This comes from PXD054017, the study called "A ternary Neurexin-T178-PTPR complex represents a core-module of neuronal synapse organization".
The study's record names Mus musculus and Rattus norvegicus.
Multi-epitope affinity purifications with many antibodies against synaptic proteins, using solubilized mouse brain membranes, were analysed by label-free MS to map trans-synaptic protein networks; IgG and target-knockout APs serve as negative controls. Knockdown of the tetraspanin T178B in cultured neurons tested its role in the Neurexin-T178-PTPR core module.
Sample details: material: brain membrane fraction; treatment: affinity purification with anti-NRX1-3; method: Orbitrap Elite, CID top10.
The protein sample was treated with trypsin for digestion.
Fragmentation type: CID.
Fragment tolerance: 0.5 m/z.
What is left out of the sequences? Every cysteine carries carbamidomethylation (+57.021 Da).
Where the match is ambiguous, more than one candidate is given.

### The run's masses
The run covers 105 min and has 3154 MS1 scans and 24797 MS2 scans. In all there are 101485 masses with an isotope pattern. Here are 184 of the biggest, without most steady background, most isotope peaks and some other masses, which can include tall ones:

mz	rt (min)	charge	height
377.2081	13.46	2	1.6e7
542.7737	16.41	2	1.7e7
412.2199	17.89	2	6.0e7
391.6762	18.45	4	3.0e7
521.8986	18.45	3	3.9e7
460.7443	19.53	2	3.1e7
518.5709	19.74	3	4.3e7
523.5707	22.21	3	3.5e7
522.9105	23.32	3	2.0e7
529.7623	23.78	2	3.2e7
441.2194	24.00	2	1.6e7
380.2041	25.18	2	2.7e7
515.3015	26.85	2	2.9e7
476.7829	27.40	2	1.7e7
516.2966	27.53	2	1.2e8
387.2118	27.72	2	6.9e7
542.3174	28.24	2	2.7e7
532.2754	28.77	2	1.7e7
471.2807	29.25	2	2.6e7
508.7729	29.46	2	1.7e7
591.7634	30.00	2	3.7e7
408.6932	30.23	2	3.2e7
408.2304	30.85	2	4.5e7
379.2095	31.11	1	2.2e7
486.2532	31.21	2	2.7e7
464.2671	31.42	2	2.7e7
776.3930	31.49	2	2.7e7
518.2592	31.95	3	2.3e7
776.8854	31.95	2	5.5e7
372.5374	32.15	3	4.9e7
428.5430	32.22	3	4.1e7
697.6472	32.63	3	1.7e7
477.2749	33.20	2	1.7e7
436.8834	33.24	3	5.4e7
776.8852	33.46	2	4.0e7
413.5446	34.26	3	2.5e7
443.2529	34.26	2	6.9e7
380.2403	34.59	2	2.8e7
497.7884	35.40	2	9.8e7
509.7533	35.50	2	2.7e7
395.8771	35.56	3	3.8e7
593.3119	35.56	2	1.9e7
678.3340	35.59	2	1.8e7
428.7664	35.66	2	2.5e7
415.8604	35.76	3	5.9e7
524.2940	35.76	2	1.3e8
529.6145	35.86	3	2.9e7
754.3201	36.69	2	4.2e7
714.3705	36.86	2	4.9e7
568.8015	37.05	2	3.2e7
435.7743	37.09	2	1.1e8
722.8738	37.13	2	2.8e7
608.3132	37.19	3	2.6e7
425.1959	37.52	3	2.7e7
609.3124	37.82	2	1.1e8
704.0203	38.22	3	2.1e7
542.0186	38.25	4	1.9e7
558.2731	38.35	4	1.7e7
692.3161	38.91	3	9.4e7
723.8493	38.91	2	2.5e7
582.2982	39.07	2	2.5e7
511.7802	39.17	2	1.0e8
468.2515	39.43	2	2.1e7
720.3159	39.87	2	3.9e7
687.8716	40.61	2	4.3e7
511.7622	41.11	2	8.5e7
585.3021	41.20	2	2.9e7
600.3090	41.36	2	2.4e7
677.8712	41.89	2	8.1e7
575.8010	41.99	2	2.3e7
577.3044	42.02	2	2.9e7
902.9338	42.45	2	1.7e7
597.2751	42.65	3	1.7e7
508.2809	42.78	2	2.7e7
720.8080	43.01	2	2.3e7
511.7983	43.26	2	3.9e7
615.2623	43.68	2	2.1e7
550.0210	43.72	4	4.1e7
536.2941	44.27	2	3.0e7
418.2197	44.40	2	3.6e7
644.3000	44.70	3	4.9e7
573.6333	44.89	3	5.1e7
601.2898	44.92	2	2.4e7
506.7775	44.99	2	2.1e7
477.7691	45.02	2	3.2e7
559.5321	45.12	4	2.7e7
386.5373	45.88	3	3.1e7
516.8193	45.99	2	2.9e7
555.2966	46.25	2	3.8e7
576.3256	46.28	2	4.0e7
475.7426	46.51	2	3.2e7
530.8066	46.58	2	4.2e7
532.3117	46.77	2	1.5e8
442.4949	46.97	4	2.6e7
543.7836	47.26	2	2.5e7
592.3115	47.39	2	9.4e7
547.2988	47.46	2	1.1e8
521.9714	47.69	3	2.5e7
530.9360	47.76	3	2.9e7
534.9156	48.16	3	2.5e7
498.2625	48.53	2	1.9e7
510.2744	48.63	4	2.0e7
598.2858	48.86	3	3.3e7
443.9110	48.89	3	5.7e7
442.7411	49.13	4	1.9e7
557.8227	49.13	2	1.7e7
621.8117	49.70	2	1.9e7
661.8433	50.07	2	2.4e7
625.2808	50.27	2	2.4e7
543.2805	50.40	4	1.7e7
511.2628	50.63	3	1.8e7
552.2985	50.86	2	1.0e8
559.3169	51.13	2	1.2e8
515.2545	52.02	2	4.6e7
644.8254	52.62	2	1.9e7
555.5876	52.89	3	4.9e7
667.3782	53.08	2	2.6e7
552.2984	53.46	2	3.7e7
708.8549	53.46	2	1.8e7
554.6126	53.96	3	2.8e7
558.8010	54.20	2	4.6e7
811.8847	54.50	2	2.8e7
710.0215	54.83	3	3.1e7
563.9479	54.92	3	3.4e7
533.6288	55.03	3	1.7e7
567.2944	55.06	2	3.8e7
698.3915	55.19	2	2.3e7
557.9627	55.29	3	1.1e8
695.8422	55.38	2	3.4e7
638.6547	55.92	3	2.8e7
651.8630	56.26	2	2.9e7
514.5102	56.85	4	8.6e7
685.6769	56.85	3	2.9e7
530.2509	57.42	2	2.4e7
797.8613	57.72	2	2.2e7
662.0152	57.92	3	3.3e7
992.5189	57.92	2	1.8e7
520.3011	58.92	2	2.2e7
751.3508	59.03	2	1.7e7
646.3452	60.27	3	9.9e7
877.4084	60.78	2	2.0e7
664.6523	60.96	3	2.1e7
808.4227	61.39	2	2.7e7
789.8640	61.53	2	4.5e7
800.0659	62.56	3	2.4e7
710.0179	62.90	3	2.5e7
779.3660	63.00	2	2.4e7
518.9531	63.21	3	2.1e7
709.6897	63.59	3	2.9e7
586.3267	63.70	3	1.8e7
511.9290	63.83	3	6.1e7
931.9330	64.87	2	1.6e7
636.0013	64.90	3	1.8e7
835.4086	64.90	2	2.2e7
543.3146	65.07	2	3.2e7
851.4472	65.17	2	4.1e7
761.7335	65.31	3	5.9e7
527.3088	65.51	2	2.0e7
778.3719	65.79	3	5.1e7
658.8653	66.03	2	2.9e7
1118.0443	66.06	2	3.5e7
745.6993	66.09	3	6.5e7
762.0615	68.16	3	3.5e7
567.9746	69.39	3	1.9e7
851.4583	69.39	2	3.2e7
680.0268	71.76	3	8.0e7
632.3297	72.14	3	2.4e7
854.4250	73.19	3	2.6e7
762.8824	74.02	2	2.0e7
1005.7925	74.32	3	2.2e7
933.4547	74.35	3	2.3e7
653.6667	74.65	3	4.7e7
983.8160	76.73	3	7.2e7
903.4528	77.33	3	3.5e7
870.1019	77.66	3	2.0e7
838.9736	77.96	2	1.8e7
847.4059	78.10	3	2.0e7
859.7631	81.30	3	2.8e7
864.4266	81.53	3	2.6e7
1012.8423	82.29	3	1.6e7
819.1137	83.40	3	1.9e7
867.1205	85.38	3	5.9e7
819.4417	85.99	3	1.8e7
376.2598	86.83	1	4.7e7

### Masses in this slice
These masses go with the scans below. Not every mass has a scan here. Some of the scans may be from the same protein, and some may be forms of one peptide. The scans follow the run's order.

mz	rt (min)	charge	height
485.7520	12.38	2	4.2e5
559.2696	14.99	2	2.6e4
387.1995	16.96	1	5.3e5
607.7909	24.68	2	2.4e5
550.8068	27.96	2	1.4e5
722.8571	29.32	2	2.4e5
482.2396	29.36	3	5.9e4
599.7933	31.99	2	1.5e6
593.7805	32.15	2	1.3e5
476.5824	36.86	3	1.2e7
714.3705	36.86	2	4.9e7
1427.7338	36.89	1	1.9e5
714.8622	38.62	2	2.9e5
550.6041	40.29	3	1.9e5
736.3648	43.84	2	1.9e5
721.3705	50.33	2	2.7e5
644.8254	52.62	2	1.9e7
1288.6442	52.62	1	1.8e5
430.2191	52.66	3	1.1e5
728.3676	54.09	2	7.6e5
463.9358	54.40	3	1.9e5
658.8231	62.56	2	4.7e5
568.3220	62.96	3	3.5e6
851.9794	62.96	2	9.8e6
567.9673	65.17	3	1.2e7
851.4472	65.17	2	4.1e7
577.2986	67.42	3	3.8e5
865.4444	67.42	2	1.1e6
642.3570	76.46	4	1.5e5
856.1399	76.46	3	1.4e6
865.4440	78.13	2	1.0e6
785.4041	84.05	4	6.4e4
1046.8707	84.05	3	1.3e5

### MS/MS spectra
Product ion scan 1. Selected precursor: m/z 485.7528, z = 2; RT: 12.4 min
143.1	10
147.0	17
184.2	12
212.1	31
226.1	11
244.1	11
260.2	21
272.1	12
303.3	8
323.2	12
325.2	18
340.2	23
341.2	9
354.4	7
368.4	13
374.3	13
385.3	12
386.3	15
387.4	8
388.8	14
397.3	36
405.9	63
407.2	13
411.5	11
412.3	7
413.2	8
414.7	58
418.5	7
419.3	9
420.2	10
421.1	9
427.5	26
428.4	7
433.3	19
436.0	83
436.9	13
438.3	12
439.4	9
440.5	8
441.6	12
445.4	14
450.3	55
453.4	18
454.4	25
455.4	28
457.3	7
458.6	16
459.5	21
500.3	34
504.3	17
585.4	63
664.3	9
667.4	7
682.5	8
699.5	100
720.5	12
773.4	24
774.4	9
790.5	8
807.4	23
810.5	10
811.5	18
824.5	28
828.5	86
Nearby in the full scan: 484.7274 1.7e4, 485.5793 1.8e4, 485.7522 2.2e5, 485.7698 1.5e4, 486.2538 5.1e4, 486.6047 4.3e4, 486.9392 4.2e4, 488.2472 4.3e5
Suggested sequence: AAENNPNIK, probability 0.99
What each peak is:
| m/z | ion |
|---|---|
| 143.1 | b2 |
| 147.0 | y1 |
| 244.1 | a3 |
| 260.2 | y2 |
| 272.1 | b3 |
| 374.3 | y3 |
| 386.3 | b4 |
| 414.7 | y7++ |
| 450.3 | y8++ |
| 500.3 | b5 |
| 585.4 | y5 |
| 699.5 | y6 |
| 807.4 | b8-NH3 |
| 810.5 | y7-H2O |
| 811.5 | y7-NH3 |
| 824.5 | b8 |
| 828.5 | y7 |

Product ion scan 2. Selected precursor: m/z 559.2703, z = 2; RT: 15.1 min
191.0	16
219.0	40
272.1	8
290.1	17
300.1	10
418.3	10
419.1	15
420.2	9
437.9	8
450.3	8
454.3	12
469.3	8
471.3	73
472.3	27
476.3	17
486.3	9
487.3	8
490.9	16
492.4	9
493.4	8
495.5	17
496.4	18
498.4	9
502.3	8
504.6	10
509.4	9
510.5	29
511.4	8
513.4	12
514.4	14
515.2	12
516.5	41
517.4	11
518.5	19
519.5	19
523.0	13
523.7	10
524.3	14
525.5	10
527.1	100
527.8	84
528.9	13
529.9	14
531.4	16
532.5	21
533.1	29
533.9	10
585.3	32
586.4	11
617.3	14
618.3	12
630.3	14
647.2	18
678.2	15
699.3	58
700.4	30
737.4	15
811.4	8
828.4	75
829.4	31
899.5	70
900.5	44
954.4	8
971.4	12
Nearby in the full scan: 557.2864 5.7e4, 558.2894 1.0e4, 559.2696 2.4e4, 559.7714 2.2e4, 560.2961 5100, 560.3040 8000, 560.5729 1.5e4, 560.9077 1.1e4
Against scan 1, the neutral mass is about 147.04 Da heavier. Shared peaks include that scan's y5, y6, y7 and y8++. Shifted by that mass: that scan's b2 to 290.1 (b3 here), b3 to 419.1 (b4 here), b4 to 533.1 (b5 here), b5 to 647.2 (b6 here), b8 to 971.4 (b9 here).
Suggested sequence: M(ox)AAENNPNIK, probability 0.99
What each peak is:
| m/z | ion |
|---|---|
| 191.0 | a2 |
| 219.0 | b2 |
| 272.1 | b3-H2O |
| 290.1 | b3 |
| 419.1 | b4 |
| 450.3 | y8++ |
| 471.3 | y4 |
| 472.3 | y4 isotope |
| 533.1 | b5 |
| 585.3 | y5 |
| 586.4 | y5 isotope |
| 647.2 | b6 |
| 699.3 | y6 |
| 700.4 | y6 isotope |
| 811.4 | y7-NH3 |
| 828.4 | y7 |
| 829.4 | y7 isotope |
| 899.5 | y8 |
| 900.5 | y8 isotope |
| 971.4 | b9 |

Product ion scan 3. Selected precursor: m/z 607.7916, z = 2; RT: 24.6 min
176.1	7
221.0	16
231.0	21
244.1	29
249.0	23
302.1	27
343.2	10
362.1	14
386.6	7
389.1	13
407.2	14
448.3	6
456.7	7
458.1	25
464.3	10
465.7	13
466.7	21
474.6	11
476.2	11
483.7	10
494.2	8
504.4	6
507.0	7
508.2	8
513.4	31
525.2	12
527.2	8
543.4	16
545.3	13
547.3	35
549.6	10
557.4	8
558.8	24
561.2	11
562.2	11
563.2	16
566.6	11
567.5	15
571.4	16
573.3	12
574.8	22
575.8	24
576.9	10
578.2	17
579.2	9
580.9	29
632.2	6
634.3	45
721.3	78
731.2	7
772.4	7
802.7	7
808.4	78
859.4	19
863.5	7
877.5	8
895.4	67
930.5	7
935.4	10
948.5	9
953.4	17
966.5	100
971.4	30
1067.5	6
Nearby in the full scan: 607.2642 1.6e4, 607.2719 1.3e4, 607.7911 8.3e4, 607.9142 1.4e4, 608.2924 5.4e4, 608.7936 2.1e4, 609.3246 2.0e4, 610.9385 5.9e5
Suggested sequence: FTASSSSGM(ox)VPK, probability 0.99
What each peak is:
| m/z | ion |
|---|---|
| 221.0 | a2 |
| 231.0 | b2-H2O |
| 244.1 | y2 |
| 249.0 | b2 |
| 302.1 | b3-H2O |
| 343.2 | y3 |
| 389.1 | b4-H2O |
| 407.2 | b4 |
| 448.3 | y9++ |
| 476.2 | b5-H2O |
| 483.7 | y10++ |
| 494.2 | b5 |
| 547.3 | y5 |
| 563.2 | b6-H2O |
| 634.3 | y6 |
| 721.3 | y7 |
| 808.4 | y8 |
| 877.5 | y9-H2O |
| 895.4 | y9 |
| 953.4 | b10-H2O |
| 966.5 | y10 |
| 971.4 | b10 |
| 1067.5 | y11 |

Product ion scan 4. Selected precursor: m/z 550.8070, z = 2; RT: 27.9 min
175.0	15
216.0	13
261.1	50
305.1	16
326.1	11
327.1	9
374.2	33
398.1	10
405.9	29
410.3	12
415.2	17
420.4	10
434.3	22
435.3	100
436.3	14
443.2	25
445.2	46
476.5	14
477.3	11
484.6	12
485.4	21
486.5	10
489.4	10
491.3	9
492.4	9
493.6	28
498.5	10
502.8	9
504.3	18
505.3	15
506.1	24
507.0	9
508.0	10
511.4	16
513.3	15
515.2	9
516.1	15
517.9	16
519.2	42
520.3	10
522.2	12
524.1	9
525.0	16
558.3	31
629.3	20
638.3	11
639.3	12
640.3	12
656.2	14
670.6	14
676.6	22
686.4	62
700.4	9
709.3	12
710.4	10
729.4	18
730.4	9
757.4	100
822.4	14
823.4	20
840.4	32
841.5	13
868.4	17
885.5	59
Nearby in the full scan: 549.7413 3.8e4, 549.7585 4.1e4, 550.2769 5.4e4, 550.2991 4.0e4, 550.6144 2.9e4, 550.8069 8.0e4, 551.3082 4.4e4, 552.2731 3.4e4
Suggested sequence: NTQAQIAIGGK, probability 0.99
What each peak is:
| m/z | ion |
|---|---|
| 216.0 | b2 |
| 261.1 | y3 |
| 326.1 | b3-H2O |
| 374.2 | y4 |
| 398.1 | b4-NH3 |
| 415.2 | b4 |
| 443.2 | y9++ |
| 445.2 | y5 |
| 558.3 | y6 |
| 638.3 | b6-H2O |
| 639.3 | b6-NH3 |
| 656.2 | b6 |
| 686.4 | y7 |
| 709.3 | b7-H2O |
| 757.4 | y8 |
| 822.4 | b8-H2O |
| 823.4 | b8-NH3 |
| 840.4 | b8 |
| 841.5 | b8 isotope |
| 868.4 | y9-NH3 |
| 885.5 | y9 |

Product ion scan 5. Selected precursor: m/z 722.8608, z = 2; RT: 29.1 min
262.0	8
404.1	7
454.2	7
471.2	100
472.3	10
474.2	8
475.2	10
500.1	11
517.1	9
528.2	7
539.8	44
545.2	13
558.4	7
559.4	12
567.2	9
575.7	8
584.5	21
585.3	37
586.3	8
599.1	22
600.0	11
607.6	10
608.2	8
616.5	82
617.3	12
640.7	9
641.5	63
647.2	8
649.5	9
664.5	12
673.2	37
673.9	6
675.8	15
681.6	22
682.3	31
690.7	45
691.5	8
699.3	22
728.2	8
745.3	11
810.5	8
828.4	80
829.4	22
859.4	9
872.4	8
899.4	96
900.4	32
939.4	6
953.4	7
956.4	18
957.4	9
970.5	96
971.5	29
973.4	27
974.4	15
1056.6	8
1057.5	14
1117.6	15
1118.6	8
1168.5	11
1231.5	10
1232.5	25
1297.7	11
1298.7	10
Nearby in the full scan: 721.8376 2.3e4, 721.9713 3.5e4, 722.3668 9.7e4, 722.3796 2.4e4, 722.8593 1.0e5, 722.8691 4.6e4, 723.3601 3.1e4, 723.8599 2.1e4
Compared with scan 2, this peptide measures about 327.18 Da heavier. The peaks in common include scan 2's y4, y5, y6, y7 and y8. Moved by the same mass: scan 2's b6 to 974.4 (b9 here).
Suggested sequence: VLN(deam)M(ox)AAENNPNIK, probability 0.95
What each peak is:
| m/z | ion |
|---|---|
| 454.2 | y4-NH3 |
| 471.2 | y4 |
| 472.3 | y4 isotope |
| 475.2 | b4 |
| 528.2 | b5-H2O |
| 559.4 | y10++ |
| 567.2 | y5-H2O |
| 585.3 | y5 |
| 586.3 | y5 isotope |
| 664.5 | y12-H2O++ |
| 673.2 | y12++ |
| 682.3 | y6-NH3 |
| 699.3 | y6 |
| 728.2 | b7-H2O |
| 828.4 | y7 |
| 829.4 | y7 isotope |
| 899.4 | y8 |
| 900.4 | y8 isotope |
| 953.4 | y9-NH3 |
| 956.4 | b9-H2O |
| 970.5 | y9 |
| 971.5 | y9 isotope |
| 974.4 | b9 |
| 1117.6 | y10 |
| 1118.6 | y10 isotope |
| 1168.5 | b11-NH3 |
| 1232.5 | y11 |

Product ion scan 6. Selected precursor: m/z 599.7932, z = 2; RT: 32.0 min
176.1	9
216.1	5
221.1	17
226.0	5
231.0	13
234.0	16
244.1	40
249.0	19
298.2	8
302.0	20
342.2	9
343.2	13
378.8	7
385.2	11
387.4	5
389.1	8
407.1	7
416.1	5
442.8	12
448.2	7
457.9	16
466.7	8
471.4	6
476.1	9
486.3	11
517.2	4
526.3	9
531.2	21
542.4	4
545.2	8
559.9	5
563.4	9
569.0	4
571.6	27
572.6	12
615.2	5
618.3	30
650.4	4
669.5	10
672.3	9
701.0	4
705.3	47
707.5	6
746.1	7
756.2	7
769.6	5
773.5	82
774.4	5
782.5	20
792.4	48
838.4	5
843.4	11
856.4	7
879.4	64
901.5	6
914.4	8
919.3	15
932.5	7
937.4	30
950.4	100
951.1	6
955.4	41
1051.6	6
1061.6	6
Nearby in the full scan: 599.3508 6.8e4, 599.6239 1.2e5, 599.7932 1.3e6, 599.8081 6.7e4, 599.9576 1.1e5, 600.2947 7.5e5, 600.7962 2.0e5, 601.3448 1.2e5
Against scan 3, the neutral mass is about 16.00 Da lighter. Shared peaks include that scan's b2, b4, y2 and y3. Moved by the same mass: scan 3's b10 to 955.4, y5 to 531.2, y6 to 618.3, y7 to 705.3, y8 to 792.4.
Suggested sequence: FTASSSSGMVPK, probability 0.99
What each peak is:
| m/z | ion |
|---|---|
| 221.1 | a2 |
| 226.0 | y2-H2O |
| 231.0 | b2-H2O |
| 244.1 | y2 |
| 249.0 | b2 |
| 302.0 | b3-H2O |
| 343.2 | y3 |
| 389.1 | b4-H2O |
| 407.1 | b4 |
| 466.7 | y10-H2O++ |
| 476.1 | b5-H2O or y10++ |
| 526.3 | y11++ |
| 531.2 | y5 |
| 618.3 | y6 |
| 650.4 | b7-H2O |
| 705.3 | y7 |
| 792.4 | y8 |
| 838.4 | b9-H2O |
| 856.4 | b9 |
| 879.4 | y9 |
| 932.5 | y10-H2O |
| 937.4 | b10-H2O |
| 950.4 | y10 |
| 955.4 | b10 |
| 1051.6 | y11 |

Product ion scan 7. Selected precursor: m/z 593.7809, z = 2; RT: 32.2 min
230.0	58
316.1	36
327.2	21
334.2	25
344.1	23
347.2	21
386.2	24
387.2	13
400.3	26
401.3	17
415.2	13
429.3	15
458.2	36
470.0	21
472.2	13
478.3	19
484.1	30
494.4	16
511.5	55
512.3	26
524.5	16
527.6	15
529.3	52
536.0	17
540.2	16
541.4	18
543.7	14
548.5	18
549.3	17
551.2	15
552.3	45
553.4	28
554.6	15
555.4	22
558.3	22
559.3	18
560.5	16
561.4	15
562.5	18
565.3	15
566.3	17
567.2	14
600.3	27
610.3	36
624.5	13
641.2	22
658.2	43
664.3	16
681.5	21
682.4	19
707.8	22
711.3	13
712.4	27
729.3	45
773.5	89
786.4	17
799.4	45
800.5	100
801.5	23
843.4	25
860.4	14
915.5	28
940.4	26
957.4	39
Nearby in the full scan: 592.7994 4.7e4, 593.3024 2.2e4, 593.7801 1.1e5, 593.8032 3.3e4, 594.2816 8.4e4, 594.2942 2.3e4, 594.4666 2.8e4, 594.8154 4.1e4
Suggested sequence: VLNMAAENNPN, probability 0.99
What each peak is:
| m/z | ion |
|---|---|
| 230.0 | y2 |
| 327.2 | b3 |
| 344.1 | y3 |
| 458.2 | y4 or b4 |
| 529.3 | b5 |
| 600.3 | b6 |
| 641.2 | y6-NH3 |
| 658.2 | y6 |
| 711.3 | b7-H2O or y7-H2O |
| 729.3 | y7 |
| 843.4 | b8 |
| 860.4 | y8 |
| 940.4 | b9-NH3 |
| 957.4 | b9 |

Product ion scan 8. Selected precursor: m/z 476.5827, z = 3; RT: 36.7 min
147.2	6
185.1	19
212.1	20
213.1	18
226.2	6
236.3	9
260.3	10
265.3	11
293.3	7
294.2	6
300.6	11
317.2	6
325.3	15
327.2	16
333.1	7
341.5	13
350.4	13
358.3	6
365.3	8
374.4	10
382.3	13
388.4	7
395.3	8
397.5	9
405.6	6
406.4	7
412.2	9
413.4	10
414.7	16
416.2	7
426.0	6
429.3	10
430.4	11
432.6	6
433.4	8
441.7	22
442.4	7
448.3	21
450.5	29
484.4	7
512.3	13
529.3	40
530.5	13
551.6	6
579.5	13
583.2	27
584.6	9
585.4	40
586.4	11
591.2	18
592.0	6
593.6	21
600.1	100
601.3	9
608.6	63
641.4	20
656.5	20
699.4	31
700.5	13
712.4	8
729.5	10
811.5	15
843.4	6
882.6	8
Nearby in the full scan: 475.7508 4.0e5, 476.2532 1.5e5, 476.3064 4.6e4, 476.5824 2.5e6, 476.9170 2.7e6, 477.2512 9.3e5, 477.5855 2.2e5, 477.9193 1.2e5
Relative to scan 7, this peptide measures about 241.18 Da heavier. Shared peaks include scan 7's b3, b5 and b8. Shifted by that mass: scan 7's y3 to 585.4 (y5 here).
Suggested sequence: VLNMAAENNPNIK, probability 0.99
What each peak is:
| m/z | ion |
|---|---|
| 147.2 | y1 |
| 185.1 | a2 |
| 236.3 | y4++ |
| 260.3 | y2 |
| 293.3 | y5++ |
| 300.6 | b6++ |
| 327.2 | b3 |
| 350.4 | y6++ |
| 365.3 | b7++ |
| 374.4 | y3 |
| 413.4 | b8-H2O++ |
| 414.7 | y7++ |
| 450.5 | y8++ |
| 512.3 | b5-NH3 |
| 529.3 | b5 |
| 530.5 | b5 isotope |
| 585.4 | y5 |
| 586.4 | y5 isotope |
| 608.6 | y11++ |
| 641.4 | b12++ |
| 699.4 | y6 |
| 700.5 | y6 isotope |
| 712.4 | b7-NH3 |
| 729.5 | b7 |
| 843.4 | b8 |

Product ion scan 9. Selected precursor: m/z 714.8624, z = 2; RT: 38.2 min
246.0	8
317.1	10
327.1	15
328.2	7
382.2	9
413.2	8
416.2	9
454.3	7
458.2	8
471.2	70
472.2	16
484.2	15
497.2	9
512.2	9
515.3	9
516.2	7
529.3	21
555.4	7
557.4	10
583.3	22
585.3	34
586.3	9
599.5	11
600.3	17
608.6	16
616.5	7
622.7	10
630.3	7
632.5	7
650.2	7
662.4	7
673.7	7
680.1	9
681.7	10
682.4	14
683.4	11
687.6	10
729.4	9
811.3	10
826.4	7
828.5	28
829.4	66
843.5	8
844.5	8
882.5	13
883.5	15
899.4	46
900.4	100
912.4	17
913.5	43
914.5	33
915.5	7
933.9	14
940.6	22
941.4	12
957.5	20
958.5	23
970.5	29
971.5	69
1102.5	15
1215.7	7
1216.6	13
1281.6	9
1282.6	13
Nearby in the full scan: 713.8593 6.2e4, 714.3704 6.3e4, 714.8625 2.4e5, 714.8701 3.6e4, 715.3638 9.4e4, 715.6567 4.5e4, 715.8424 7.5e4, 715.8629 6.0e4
Compared with scan 8, the neutral mass is about 0.98 Da heavier. Shared peaks include scan 8's b3, b5, b7 and y5.
Suggested sequence: VLNMAAEN(deam)NPNIK, probability 0.50; VLNMAAENN(deam)PNIK, probability 0.40
Localization is not certain.
What each peak is, assuming the first:
| m/z | ion |
|---|---|
| 327.1 | b3 |
| 454.3 | y4-NH3 |
| 458.2 | b4 |
| 471.2 | y4 |
| 472.2 | y4 isotope |
| 512.2 | b5-NH3 |
| 529.3 | b5 |
| 583.3 | b6-NH3 |
| 585.3 | y5 |
| 586.3 | y5 isotope |
| 600.3 | b6 |
| 729.4 | b7 |
| 811.3 | y7-H2O |
| 826.4 | b8-H2O |
| 829.4 | y7 |
| 844.5 | b8 |
| 900.4 | y8 |
| 958.5 | b9 |
| 971.5 | y9 |
| 1102.5 | y10 |
| 1216.6 | y11 |
| 1282.6 | b12 |

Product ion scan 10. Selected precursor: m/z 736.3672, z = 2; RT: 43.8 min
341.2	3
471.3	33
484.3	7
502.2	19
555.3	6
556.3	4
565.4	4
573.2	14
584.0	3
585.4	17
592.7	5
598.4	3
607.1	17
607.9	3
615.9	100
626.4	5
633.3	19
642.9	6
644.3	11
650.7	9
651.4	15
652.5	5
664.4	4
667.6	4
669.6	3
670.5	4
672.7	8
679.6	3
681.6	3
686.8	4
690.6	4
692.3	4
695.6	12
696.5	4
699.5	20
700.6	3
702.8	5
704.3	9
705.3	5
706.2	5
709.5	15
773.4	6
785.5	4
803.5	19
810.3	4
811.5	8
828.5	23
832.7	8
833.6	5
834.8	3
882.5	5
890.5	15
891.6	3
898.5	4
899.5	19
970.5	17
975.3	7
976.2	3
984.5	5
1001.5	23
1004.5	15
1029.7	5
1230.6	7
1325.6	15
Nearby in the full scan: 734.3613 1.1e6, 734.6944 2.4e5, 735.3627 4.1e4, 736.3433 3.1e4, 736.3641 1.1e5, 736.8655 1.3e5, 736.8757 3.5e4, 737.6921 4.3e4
Against scan 5, the neutral mass is about 27.01 Da heavier. Shared peaks include that scan's y4, y5, y6, y7, y8 and y9. Moved by the same mass: scan 5's b4 to 502.2, b9 to 1001.5.
Suggested sequence: (fo)-VLNM(ox)AAENNPNIK, probability 0.80
What each peak is:
| m/z | ion |
|---|---|
| 471.3 | y4 |
| 484.3 | b4-H2O |
| 502.2 | b4 |
| 555.3 | b5-H2O |
| 573.2 | b5 |
| 585.4 | y5 |
| 626.4 | b6-H2O |
| 644.3 | b6 |
| 699.5 | y6 |
| 700.6 | y6 isotope |
| 773.4 | b7 |
| 811.5 | y7-NH3 |
| 828.5 | y7 |
| 882.5 | y8-NH3 |
| 899.5 | y8 |
| 970.5 | y9 |
| 984.5 | b9-NH3 |
| 1001.5 | b9 |
| 1325.6 | b12 |

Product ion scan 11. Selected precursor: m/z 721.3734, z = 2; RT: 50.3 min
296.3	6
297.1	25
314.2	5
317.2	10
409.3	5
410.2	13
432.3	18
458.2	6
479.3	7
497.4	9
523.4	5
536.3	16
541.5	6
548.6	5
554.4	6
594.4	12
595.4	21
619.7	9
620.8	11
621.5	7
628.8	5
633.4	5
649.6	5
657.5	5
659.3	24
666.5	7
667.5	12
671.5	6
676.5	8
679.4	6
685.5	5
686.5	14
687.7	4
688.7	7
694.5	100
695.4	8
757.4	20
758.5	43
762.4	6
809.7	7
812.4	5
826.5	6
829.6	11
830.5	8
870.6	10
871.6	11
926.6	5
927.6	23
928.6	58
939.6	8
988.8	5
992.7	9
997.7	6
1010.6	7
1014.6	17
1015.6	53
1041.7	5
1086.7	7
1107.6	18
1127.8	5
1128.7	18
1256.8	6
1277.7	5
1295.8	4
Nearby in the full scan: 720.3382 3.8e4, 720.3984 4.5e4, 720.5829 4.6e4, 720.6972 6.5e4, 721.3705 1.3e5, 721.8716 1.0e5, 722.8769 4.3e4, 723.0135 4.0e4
Suggested sequence: QGQLSGLYYDGLK, probability 0.99
What each peak is:
| m/z | ion |
|---|---|
| 296.3 | b3-H2O |
| 297.1 | b3-NH3 |
| 314.2 | b3 |
| 317.2 | y3 |
| 409.3 | b4-H2O |
| 410.2 | b4-NH3 |
| 432.3 | y4 |
| 497.4 | b5-NH3 |
| 554.4 | b6-NH3 |
| 595.4 | y5 |
| 657.5 | y12++ |
| 666.5 | b7-H2O |
| 667.5 | b7-NH3 |
| 758.5 | y6 |
| 871.6 | y7 |
| 928.6 | y8 |
| 997.7 | y9-H2O |
| 1010.6 | b9 |
| 1015.6 | y9 |
| 1107.6 | b10-H2O |
| 1128.7 | y10 |
| 1256.8 | y11 |
| 1277.7 | b12-H2O |

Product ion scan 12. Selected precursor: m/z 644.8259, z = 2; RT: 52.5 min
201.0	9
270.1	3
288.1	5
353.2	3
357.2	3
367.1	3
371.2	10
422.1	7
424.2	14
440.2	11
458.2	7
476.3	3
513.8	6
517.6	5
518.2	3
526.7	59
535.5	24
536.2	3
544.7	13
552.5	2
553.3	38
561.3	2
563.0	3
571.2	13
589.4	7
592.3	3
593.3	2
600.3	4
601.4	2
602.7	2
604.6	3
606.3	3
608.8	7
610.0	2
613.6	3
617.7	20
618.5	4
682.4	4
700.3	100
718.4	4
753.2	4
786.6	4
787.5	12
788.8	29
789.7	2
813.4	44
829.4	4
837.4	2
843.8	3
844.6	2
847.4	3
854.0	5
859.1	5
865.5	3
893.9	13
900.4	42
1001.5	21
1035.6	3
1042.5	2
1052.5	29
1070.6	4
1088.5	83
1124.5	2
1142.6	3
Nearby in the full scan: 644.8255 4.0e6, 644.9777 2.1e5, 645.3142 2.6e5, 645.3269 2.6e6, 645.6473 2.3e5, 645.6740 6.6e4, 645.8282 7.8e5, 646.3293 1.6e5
Suggested sequence: SLSTSIFEGGYK, probability 0.99
What each peak is:
| m/z | ion |
|---|---|
| 201.0 | b2 |
| 270.1 | b3-H2O |
| 288.1 | b3 |
| 367.1 | y3 |
| 371.2 | b4-H2O |
| 424.2 | y4 |
| 458.2 | b5-H2O |
| 476.3 | b5 |
| 544.7 | y10++ |
| 553.3 | y5 |
| 561.3 | a6 |
| 571.2 | b6-H2O |
| 589.4 | b6 |
| 682.4 | y6-H2O |
| 700.3 | y6 |
| 718.4 | b7-H2O |
| 813.4 | y7 |
| 837.4 | a8 |
| 847.4 | b8-H2O |
| 865.5 | b8 |
| 900.4 | y8 |
| 1001.5 | y9 |
| 1070.6 | y10-H2O |
| 1088.5 | y10 |
| 1124.5 | b11-H2O |
| 1142.6 | b11 |

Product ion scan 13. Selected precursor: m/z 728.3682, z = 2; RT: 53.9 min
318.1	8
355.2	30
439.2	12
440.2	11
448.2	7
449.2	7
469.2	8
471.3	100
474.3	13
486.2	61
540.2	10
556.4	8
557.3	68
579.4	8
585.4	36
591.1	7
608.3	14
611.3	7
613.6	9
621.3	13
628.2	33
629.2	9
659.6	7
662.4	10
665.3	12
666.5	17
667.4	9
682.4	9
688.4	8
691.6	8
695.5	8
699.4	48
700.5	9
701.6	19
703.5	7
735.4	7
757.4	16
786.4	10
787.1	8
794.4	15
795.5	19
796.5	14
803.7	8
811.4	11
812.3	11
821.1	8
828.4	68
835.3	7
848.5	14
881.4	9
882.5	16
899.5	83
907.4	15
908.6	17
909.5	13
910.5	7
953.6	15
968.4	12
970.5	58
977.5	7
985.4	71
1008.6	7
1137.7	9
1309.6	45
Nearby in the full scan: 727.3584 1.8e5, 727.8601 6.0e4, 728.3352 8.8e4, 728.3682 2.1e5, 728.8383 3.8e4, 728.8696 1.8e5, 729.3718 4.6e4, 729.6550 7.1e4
Relative to scan 8, the neutral mass is about 28.00 Da heavier. Recurring here: scan 8's y5, y6 and y11++. Moved by the same mass: scan 8's b3 to 355.2, b5 to 557.3, b7 to 757.4.
Suggested sequence: (fo)-VLNMAAENNPNIK, probability 0.90
What each peak is:
| m/z | ion |
|---|---|
| 355.2 | b3 |
| 469.2 | b4-NH3 |
| 471.3 | y4 |
| 486.2 | b4 |
| 540.2 | b5-NH3 |
| 557.3 | b5 |
| 585.4 | y5 |
| 608.3 | y11++ |
| 611.3 | b6-NH3 |
| 628.2 | b6 |
| 629.2 | b6 isotope |
| 682.4 | y6-NH3 |
| 699.4 | y6 |
| 700.5 | y6 isotope |
| 757.4 | b7 |
| 811.4 | y7-NH3 |
| 828.4 | y7 |
| 882.5 | y8-NH3 |
| 899.5 | y8 |
| 968.4 | b9-NH3 |
| 970.5 | y9 |
| 985.4 | b9 |
| 1309.6 | b12 |

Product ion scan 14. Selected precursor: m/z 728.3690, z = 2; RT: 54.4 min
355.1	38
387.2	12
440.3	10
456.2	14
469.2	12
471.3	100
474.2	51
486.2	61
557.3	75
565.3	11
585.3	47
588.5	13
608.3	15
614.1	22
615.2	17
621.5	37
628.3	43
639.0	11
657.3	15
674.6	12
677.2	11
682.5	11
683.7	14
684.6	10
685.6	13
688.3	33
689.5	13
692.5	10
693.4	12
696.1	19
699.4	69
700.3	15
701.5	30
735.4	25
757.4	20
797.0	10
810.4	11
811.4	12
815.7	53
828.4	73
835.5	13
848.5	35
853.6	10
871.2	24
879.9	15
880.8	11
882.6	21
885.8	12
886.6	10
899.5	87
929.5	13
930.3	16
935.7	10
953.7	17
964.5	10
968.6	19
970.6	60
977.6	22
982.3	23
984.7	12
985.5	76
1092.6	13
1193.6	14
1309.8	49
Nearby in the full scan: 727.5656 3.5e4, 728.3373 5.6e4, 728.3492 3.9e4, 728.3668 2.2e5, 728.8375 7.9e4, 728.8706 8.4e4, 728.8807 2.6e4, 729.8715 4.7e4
The same precursor as scan 13. Shared peaks include scan 13's b12, y4, y5, y6, y7, y8, y9 and y11++.
Suggested sequence: (fo)-VLNMAAENNPNIK, probability 0.90
What each peak is:
| m/z | ion |
|---|---|
| 355.1 | b3 |
| 469.2 | b4-NH3 |
| 471.3 | y4 |
| 486.2 | b4 |
| 557.3 | b5 |
| 585.3 | y5 |
| 608.3 | y11++ |
| 628.3 | b6 |
| 699.4 | y6 |
| 700.3 | y6 isotope |
| 757.4 | b7 |
| 811.4 | y7-NH3 |
| 828.4 | y7 |
| 899.5 | y8 |
| 970.6 | y9 |
| 985.5 | b9 |
| 1309.8 | b12 |

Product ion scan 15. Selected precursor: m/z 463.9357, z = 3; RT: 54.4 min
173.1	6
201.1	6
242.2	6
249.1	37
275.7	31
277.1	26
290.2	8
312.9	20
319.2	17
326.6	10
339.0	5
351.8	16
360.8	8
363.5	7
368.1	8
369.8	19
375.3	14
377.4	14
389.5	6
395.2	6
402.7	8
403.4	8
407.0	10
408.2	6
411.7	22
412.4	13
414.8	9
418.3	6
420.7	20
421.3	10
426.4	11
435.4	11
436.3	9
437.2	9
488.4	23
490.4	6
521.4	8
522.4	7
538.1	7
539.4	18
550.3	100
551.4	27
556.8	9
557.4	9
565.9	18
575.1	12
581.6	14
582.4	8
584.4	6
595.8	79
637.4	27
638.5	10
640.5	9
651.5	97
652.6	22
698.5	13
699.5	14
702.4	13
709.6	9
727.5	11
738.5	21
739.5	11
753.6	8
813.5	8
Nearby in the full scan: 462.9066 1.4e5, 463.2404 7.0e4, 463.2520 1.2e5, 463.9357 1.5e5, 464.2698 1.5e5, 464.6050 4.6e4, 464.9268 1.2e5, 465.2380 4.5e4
Suggested sequence: LKSPLITSPMFR, probability 0.99
What each peak is:
| m/z | ion |
|---|---|
| 242.2 | b2 |
| 275.7 | y4++ |
| 360.8 | y6-H2O++ |
| 369.8 | y6++ |
| 377.4 | b7++ |
| 426.4 | b4 or y7++ |
| 521.4 | b5-H2O |
| 539.4 | b5 |
| 550.3 | y4 |
| 551.4 | y4 isotope |
| 575.1 | y10++ |
| 637.4 | y5 |
| 638.5 | y5 isotope |
| 738.5 | y6 |
| 739.5 | y6 isotope |
| 753.6 | b7 |

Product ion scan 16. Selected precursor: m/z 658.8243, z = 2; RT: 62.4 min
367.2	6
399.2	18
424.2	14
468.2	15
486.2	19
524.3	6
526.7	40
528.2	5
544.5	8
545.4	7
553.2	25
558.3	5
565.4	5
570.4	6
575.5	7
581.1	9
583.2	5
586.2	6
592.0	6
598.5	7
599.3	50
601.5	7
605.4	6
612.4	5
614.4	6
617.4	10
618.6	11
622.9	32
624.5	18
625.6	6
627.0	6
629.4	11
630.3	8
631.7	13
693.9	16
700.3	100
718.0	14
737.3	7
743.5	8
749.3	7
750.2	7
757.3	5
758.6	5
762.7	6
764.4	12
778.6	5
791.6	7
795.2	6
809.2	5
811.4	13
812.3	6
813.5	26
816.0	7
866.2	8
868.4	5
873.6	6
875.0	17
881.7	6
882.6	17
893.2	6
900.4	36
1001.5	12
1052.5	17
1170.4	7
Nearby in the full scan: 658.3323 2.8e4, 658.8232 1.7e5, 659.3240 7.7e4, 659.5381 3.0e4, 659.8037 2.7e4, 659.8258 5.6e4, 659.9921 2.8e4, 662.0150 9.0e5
Relative to scan 12, this peptide measures about 28.00 Da heavier. The peaks in common include that scan's y3, y4, y5, y6, y7, y8 and y9. Shifted by that mass: scan 12's b6 to 617.4, b11 to 1170.4.
Suggested sequence: (fo)-SLSTSIFEGGYK, probability 0.65; S(fo)LSTSIFEGGYK, probability 0.15
Localization is not certain.
What each peak is, assuming the first:
| m/z | ion |
|---|---|
| 367.2 | y3 |
| 399.2 | b4-H2O |
| 424.2 | y4 |
| 486.2 | b5-H2O |
| 553.2 | y5 |
| 599.3 | b6-H2O |
| 601.5 | y11++ |
| 617.4 | b6 |
| 700.3 | y6 |
| 764.4 | b7 |
| 813.5 | y7 |
| 900.4 | y8 |
| 1001.5 | y9 |
| 1170.4 | b11 |

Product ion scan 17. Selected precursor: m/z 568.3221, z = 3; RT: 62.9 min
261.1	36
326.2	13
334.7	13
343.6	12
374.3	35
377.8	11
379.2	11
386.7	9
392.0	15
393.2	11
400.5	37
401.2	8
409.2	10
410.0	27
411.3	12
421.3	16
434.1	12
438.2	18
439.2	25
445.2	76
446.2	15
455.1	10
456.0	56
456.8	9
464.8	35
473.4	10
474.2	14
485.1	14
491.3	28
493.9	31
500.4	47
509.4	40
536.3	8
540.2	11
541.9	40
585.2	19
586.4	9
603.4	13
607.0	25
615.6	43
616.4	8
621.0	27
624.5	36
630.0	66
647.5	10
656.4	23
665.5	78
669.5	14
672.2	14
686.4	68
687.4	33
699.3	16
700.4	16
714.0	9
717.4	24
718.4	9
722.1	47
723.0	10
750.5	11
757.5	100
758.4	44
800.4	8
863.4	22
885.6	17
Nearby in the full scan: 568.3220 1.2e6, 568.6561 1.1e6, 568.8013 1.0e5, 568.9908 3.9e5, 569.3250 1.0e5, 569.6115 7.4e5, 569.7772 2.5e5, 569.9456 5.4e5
Compared with scan 4, this peptide measures about 602.35 Da heavier. Shared peaks include scan 4's y3, y4, y5, y7, y8 and y9.
Suggested sequence: QLTIFNTQAQIAIGGK, probability 0.99
What each peak is:
| m/z | ion |
|---|---|
| 261.1 | y3 |
| 326.2 | b3-NH3 |
| 374.3 | y4 |
| 379.2 | y8++ |
| 438.2 | b4-H2O |
| 439.2 | b4-NH3 |
| 445.2 | y5 |
| 446.2 | y5 isotope |
| 464.8 | b8-H2O++ |
| 493.9 | y10++ |
| 500.4 | b9-H2O++ |
| 509.4 | b9++ |
| 624.5 | y12++ |
| 630.0 | b11++ |
| 665.5 | b12++ |
| 686.4 | y7 |
| 687.4 | y7 isotope |
| 699.3 | b6-H2O |
| 717.4 | b6 |
| 718.4 | b6 isotope |
| 722.1 | b13++ |
| 750.5 | b14++ |
| 757.5 | y8 |
| 758.4 | y8 isotope |
| 885.6 | y9 |

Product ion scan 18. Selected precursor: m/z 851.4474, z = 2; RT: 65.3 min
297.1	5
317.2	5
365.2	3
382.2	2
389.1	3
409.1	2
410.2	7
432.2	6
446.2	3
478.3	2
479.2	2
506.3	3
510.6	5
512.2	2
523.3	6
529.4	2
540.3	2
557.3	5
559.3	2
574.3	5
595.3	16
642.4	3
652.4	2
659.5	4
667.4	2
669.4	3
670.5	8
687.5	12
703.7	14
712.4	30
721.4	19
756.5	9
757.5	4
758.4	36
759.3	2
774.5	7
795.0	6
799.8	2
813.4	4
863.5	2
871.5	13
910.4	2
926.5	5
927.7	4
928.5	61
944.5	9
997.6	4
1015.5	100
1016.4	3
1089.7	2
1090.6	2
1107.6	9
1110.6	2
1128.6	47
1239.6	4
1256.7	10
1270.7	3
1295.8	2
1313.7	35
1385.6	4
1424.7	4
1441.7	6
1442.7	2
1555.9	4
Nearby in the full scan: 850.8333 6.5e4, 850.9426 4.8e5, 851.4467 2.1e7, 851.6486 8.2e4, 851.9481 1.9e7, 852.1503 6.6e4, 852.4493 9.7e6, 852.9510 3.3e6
Relative to scan 11, this peptide measures about 260.15 Da heavier. The peaks in common include that scan's y4, y5, y6, y7, y8, y9, y10 and y11. Shifted by that mass: that scan's b3 to 574.3 (b5 here), b9 to 1270.7 (b11 here).
Suggested sequence: LFQGQLSGLYYDGLK, probability 0.99
What each peak is:
| m/z | ion |
|---|---|
| 317.2 | y3 |
| 389.1 | b3 |
| 432.2 | y4 |
| 446.2 | b4 |
| 557.3 | b5-NH3 |
| 574.3 | b5 |
| 595.3 | y5 |
| 659.5 | a6 |
| 669.4 | b6-H2O |
| 670.5 | b6-NH3 |
| 687.5 | b6 |
| 712.4 | y13-H2O++ |
| 721.4 | y13++ |
| 756.5 | b7-H2O |
| 758.4 | y6 |
| 759.3 | y6 isotope |
| 774.5 | b7 |
| 795.0 | y14++ |
| 813.4 | b8-H2O |
| 871.5 | y7 |
| 910.4 | y8-H2O |
| 926.5 | b9-H2O |
| 928.5 | y8 |
| 944.5 | b9 |
| 997.6 | y9-H2O |
| 1015.5 | y9 |
| 1016.4 | y9 isotope |
| 1089.7 | b10-H2O |
| 1107.6 | b10 |
| 1110.6 | y10-H2O |
| 1128.6 | y10 |
| 1239.6 | y11-NH3 |
| 1256.7 | y11 |
| 1270.7 | b11 |
| 1295.8 | y12-H2O |
| 1313.7 | y12 |
| 1385.6 | b12 |
| 1441.7 | y13 |
| 1442.7 | b13 |
| 1555.9 | b14 |

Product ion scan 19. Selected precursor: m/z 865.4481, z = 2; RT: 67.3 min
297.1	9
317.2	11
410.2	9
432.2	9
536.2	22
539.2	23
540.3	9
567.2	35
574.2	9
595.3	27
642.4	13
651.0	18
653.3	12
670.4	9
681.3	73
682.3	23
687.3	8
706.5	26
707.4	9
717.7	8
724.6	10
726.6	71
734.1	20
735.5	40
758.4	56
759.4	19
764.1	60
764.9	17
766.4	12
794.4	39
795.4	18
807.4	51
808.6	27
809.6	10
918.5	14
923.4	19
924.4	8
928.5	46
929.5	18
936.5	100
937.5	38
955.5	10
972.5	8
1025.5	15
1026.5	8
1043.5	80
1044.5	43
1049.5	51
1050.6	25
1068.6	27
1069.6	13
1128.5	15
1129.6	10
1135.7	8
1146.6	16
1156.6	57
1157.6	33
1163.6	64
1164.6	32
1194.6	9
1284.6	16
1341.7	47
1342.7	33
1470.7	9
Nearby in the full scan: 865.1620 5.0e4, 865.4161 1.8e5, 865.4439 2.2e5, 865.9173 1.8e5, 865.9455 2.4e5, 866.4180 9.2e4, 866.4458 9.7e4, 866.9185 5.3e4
Compared with scan 18, the neutral mass is about 28.00 Da heavier. Recurring here: scan 18's b5, b6, y3, y4, y5, y6 and y8. Shifted by that mass: that scan's b9 to 972.5, b10 to 1135.7, b13 to 1470.7, y9 to 1043.5, y10 to 1156.6.
Suggested sequence: LFQGQLS(fo)GLYYDGLK, probability 0.90
What each peak is:
| m/z | ion |
|---|---|
| 317.2 | y3 |
| 432.2 | y4 |
| 574.2 | b5 |
| 595.3 | y5 |
| 670.4 | b6-NH3 |
| 687.3 | b6 |
| 735.5 | y13++ |
| 758.4 | y6 |
| 759.4 | y6 isotope |
| 928.5 | y8 |
| 929.5 | y8 isotope |
| 955.5 | b9-NH3 |
| 972.5 | b9 |
| 1025.5 | y9-H2O |
| 1043.5 | y9 |
| 1044.5 | y9 isotope |
| 1135.7 | b10 |
| 1156.6 | y10 |
| 1157.6 | y10 isotope |
| 1284.6 | y11 |
| 1341.7 | y12 |
| 1342.7 | y12 isotope |
| 1470.7 | b13 |

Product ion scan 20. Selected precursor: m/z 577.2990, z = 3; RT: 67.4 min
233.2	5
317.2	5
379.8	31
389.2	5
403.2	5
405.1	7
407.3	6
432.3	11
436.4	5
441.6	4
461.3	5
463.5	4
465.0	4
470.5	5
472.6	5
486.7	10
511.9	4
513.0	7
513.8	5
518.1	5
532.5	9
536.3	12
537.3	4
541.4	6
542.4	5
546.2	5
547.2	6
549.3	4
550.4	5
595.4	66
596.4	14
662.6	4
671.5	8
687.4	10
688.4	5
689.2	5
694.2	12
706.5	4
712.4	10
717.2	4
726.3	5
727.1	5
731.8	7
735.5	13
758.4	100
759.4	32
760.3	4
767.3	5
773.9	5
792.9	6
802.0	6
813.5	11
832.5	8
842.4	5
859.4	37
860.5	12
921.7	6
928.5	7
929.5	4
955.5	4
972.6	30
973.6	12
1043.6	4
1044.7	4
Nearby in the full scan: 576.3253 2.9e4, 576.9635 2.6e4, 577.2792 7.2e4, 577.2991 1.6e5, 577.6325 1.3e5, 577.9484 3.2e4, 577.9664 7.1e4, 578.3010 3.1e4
Same neutral mass as scan 19, in a different charge state and at about the same time. The peaks in common include scan 19's b9, y3, y4, y5, y6, y8, y9 and y13++.
Suggested sequence: LFQGQLS(fo)GLYYDGLK, probability 0.85
What each peak is:
| m/z | ion |
|---|---|
| 233.2 | a2 |
| 317.2 | y3 |
| 379.8 | y6++ |
| 389.2 | b3 |
| 432.3 | y4 |
| 436.4 | y7++ |
| 486.7 | b9++ |
| 595.4 | y5 |
| 596.4 | y5 isotope |
| 671.5 | y12++ |
| 687.4 | b6 |
| 688.4 | b6 isotope |
| 735.5 | y13++ |
| 758.4 | y6 |
| 759.4 | y6 isotope |
| 859.4 | b8 |
| 860.5 | b8 isotope |
| 928.5 | y8 |
| 929.5 | y8 isotope |
| 972.6 | b9 |
| 973.6 | b9 isotope |
| 1043.6 | y9 |

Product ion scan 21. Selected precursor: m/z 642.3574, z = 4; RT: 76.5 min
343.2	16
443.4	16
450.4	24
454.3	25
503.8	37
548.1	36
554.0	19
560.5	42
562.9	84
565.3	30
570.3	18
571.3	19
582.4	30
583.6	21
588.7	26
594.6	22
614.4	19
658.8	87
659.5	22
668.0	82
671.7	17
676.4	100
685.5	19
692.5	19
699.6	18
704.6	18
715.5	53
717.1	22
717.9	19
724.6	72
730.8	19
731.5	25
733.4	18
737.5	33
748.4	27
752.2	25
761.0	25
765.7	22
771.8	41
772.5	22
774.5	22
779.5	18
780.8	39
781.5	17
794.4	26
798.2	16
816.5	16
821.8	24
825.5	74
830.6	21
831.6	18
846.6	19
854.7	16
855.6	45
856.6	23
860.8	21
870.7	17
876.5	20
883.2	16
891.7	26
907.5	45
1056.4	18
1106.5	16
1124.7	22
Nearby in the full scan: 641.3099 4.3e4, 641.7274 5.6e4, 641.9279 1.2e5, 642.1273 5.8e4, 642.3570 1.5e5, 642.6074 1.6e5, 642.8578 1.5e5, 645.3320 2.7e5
Suggested sequence: DLKPQPDIVLLPLPTAYELDSTK, probability 0.99
What each peak is:
| m/z | ion |
|---|---|
| 454.3 | b4 |
| 503.8 | b9++ |
| 560.5 | b10++ |
| 562.9 | y10++ |
| 565.3 | b5-NH3 |
| 582.4 | b5 |
| 668.0 | y12++ |
| 692.5 | y6 |
| 724.6 | y13++ |
| 780.8 | y14++ |
| 794.4 | b7 |
| 830.6 | y15++ |
| 855.6 | y7 |
| 907.5 | b8 |
| 1124.7 | y10 |

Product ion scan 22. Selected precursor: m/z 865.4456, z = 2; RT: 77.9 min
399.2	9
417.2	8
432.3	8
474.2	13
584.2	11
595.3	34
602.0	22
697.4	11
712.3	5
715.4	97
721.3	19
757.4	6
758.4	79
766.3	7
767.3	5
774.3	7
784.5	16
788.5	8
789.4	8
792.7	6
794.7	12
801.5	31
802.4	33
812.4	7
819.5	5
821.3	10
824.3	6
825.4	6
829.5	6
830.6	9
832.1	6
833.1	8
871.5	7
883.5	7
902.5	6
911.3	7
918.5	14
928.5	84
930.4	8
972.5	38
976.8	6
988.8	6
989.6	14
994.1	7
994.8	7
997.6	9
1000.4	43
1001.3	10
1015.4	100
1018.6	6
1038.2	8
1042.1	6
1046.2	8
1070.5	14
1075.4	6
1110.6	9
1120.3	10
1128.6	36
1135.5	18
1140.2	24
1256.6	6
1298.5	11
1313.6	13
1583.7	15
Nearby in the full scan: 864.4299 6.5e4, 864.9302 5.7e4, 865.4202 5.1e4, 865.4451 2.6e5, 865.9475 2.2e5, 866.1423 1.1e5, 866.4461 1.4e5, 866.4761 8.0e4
Same neutral mass as scan 20, in a different charge state, but 11 min later. A modification may sit on another residue here, which would move the fragments between the two sites. Recurring here: that scan's b9, y4, y5, y6 and y8.
Suggested sequence: (fo)-LFQGQLSGLYYDGLK, probability 0.85
What each peak is:
| m/z | ion |
|---|---|
| 399.2 | b3-H2O |
| 417.2 | b3 |
| 432.3 | y4 |
| 474.2 | b4 |
| 584.2 | b5-H2O |
| 595.3 | y5 |
| 697.4 | b6-H2O |
| 712.3 | y13-H2O++ |
| 715.4 | b6 |
| 721.3 | y13++ |
| 758.4 | y6 |
| 784.5 | b7-H2O |
| 802.4 | b7 |
| 871.5 | y7 |
| 928.5 | y8 |
| 972.5 | b9 |
| 1015.4 | y9 |
| 1110.6 | y10-H2O |
| 1128.6 | y10 |
| 1135.5 | b10 |
| 1256.6 | y11 |
| 1298.5 | b11 |
| 1313.6 | y12 |
| 1583.7 | b14 |

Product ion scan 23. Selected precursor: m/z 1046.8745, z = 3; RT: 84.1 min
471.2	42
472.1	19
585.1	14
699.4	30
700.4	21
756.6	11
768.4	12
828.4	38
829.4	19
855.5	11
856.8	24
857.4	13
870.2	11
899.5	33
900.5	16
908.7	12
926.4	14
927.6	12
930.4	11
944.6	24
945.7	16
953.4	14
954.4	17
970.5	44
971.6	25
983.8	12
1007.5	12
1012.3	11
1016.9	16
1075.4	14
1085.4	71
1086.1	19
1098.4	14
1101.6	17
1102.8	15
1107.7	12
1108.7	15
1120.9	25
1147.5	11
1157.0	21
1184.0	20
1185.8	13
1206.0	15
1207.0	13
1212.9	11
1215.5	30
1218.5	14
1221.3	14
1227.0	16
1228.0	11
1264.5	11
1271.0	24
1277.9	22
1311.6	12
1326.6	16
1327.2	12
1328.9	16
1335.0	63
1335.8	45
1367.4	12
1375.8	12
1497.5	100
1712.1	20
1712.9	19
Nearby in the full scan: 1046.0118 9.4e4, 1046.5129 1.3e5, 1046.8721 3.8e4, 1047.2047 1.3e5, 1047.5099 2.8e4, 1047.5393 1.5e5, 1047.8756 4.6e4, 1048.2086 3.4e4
Relative to scan 14, this peptide measures about 1682.88 Da heavier. The peaks in common include scan 14's y4, y6, y7, y8 and y9.
Suggested sequence: LFQGQLSGLYYDGLK(fo)VLNMAAENNPNIK, probability 0.85
What each peak is:
| m/z | ion |
|---|---|
| 471.2 | y4 |
| 699.4 | y6 |
| 828.4 | y7 |
| 829.4 | y7 isotope |
| 856.8 | b15++ |
| 899.5 | y8 |
| 900.5 | y8 isotope |
| 944.6 | b9 |
| 945.7 | b9 isotope |
| 953.4 | y9-NH3 or b17-H2O++ |
| 970.5 | y9 |
| 971.6 | y9 isotope |
| 1016.9 | y18++ |
| 1085.4 | b19++ |
| 1098.4 | y19++ |
| 1101.6 | y10 |
| 1107.7 | b10 |
| 1120.9 | b20++ |
| 1215.5 | y11 |
| 1227.0 | y22++ |
| 1277.9 | b23++ |
| 1328.9 | y12 |
| 1335.0 | b24++ |
| 1375.8 | y25++ |

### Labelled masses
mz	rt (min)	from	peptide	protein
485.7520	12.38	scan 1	AAENNPNIK	Nrxn3
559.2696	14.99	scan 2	M(ox)AAENNPNIK	Nrxn3
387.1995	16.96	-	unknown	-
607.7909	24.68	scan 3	FTASSSSGM(ox)VPK	Nrxn3
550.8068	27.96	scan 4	NTQAQIAIGGK	Nrxn3
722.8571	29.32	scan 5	VLN(deam)M(ox)AAENNPNIK	Nrxn3
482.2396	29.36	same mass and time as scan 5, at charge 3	VLN(deam)M(ox)AAENNPNIK	Nrxn3
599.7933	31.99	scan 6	FTASSSSGMVPK	Nrxn3
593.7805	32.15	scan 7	VLNMAAENNPN	Nrxn3
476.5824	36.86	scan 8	VLNMAAENNPNIK	Nrxn3
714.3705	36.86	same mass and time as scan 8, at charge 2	VLNMAAENNPNIK	Nrxn3
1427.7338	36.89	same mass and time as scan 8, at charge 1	VLNMAAENNPNIK	Nrxn3
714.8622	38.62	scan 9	VLNMAAEN(deam)NPNIK (site uncertain)	Nrxn3
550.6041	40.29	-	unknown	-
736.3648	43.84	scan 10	(fo)-VLNM(ox)AAENNPNIK (uncertain)	Nrxn3, if the peptide is right
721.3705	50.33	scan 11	QGQLSGLYYDGLK	Nrxn3
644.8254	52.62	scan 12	SLSTSIFEGGYK	Nrxn3
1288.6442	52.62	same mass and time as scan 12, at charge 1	SLSTSIFEGGYK	Nrxn3
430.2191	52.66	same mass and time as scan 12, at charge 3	SLSTSIFEGGYK	Nrxn3
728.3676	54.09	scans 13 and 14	(fo)-VLNMAAENNPNIK	Nrxn3
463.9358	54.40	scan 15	LKSPLITSPMFR	Nrxn3
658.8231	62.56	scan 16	(fo)-SLSTSIFEGGYK (site uncertain)	Nrxn3
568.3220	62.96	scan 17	QLTIFNTQAQIAIGGK	Nrxn3
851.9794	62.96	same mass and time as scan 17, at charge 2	QLTIFNTQAQIAIGGK	Nrxn3
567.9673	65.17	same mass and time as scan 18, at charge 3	LFQGQLSGLYYDGLK	Nrxn3
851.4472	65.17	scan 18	LFQGQLSGLYYDGLK	Nrxn3
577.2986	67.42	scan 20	LFQGQLS(fo)GLYYDGLK	Nrxn3
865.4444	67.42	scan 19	LFQGQLS(fo)GLYYDGLK	Nrxn3
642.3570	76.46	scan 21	DLKPQPDIVLLPLPTAYELDSTK	Nrxn3
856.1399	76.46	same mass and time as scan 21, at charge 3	DLKPQPDIVLLPLPTAYELDSTK	Nrxn3
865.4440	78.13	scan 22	(fo)-LFQGQLSGLYYDGLK	Nrxn3
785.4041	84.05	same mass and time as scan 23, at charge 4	LFQGQLSGLYYDGLK(fo)VLNMAAENNPNIK	Nrxn3
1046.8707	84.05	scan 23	LFQGQLSGLYYDGLK(fo)VLNMAAENNPNIK	Nrxn3

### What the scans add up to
- Scans 1, 2, 3, 4, 5, 6, 7, 8, 9, 11, 12, 13, 14, 15, 16, 17, 18, 19, 20, 21, 22 and 23: 13 peptides of Neurexin-3 (Nrxn3, Q6P9K9). These scans cover residues 1238-1253, 1258-1285, 1367-1378, 1412-1423 and 1433-1467 of its 1571 residues. Scan 10 may belong here too.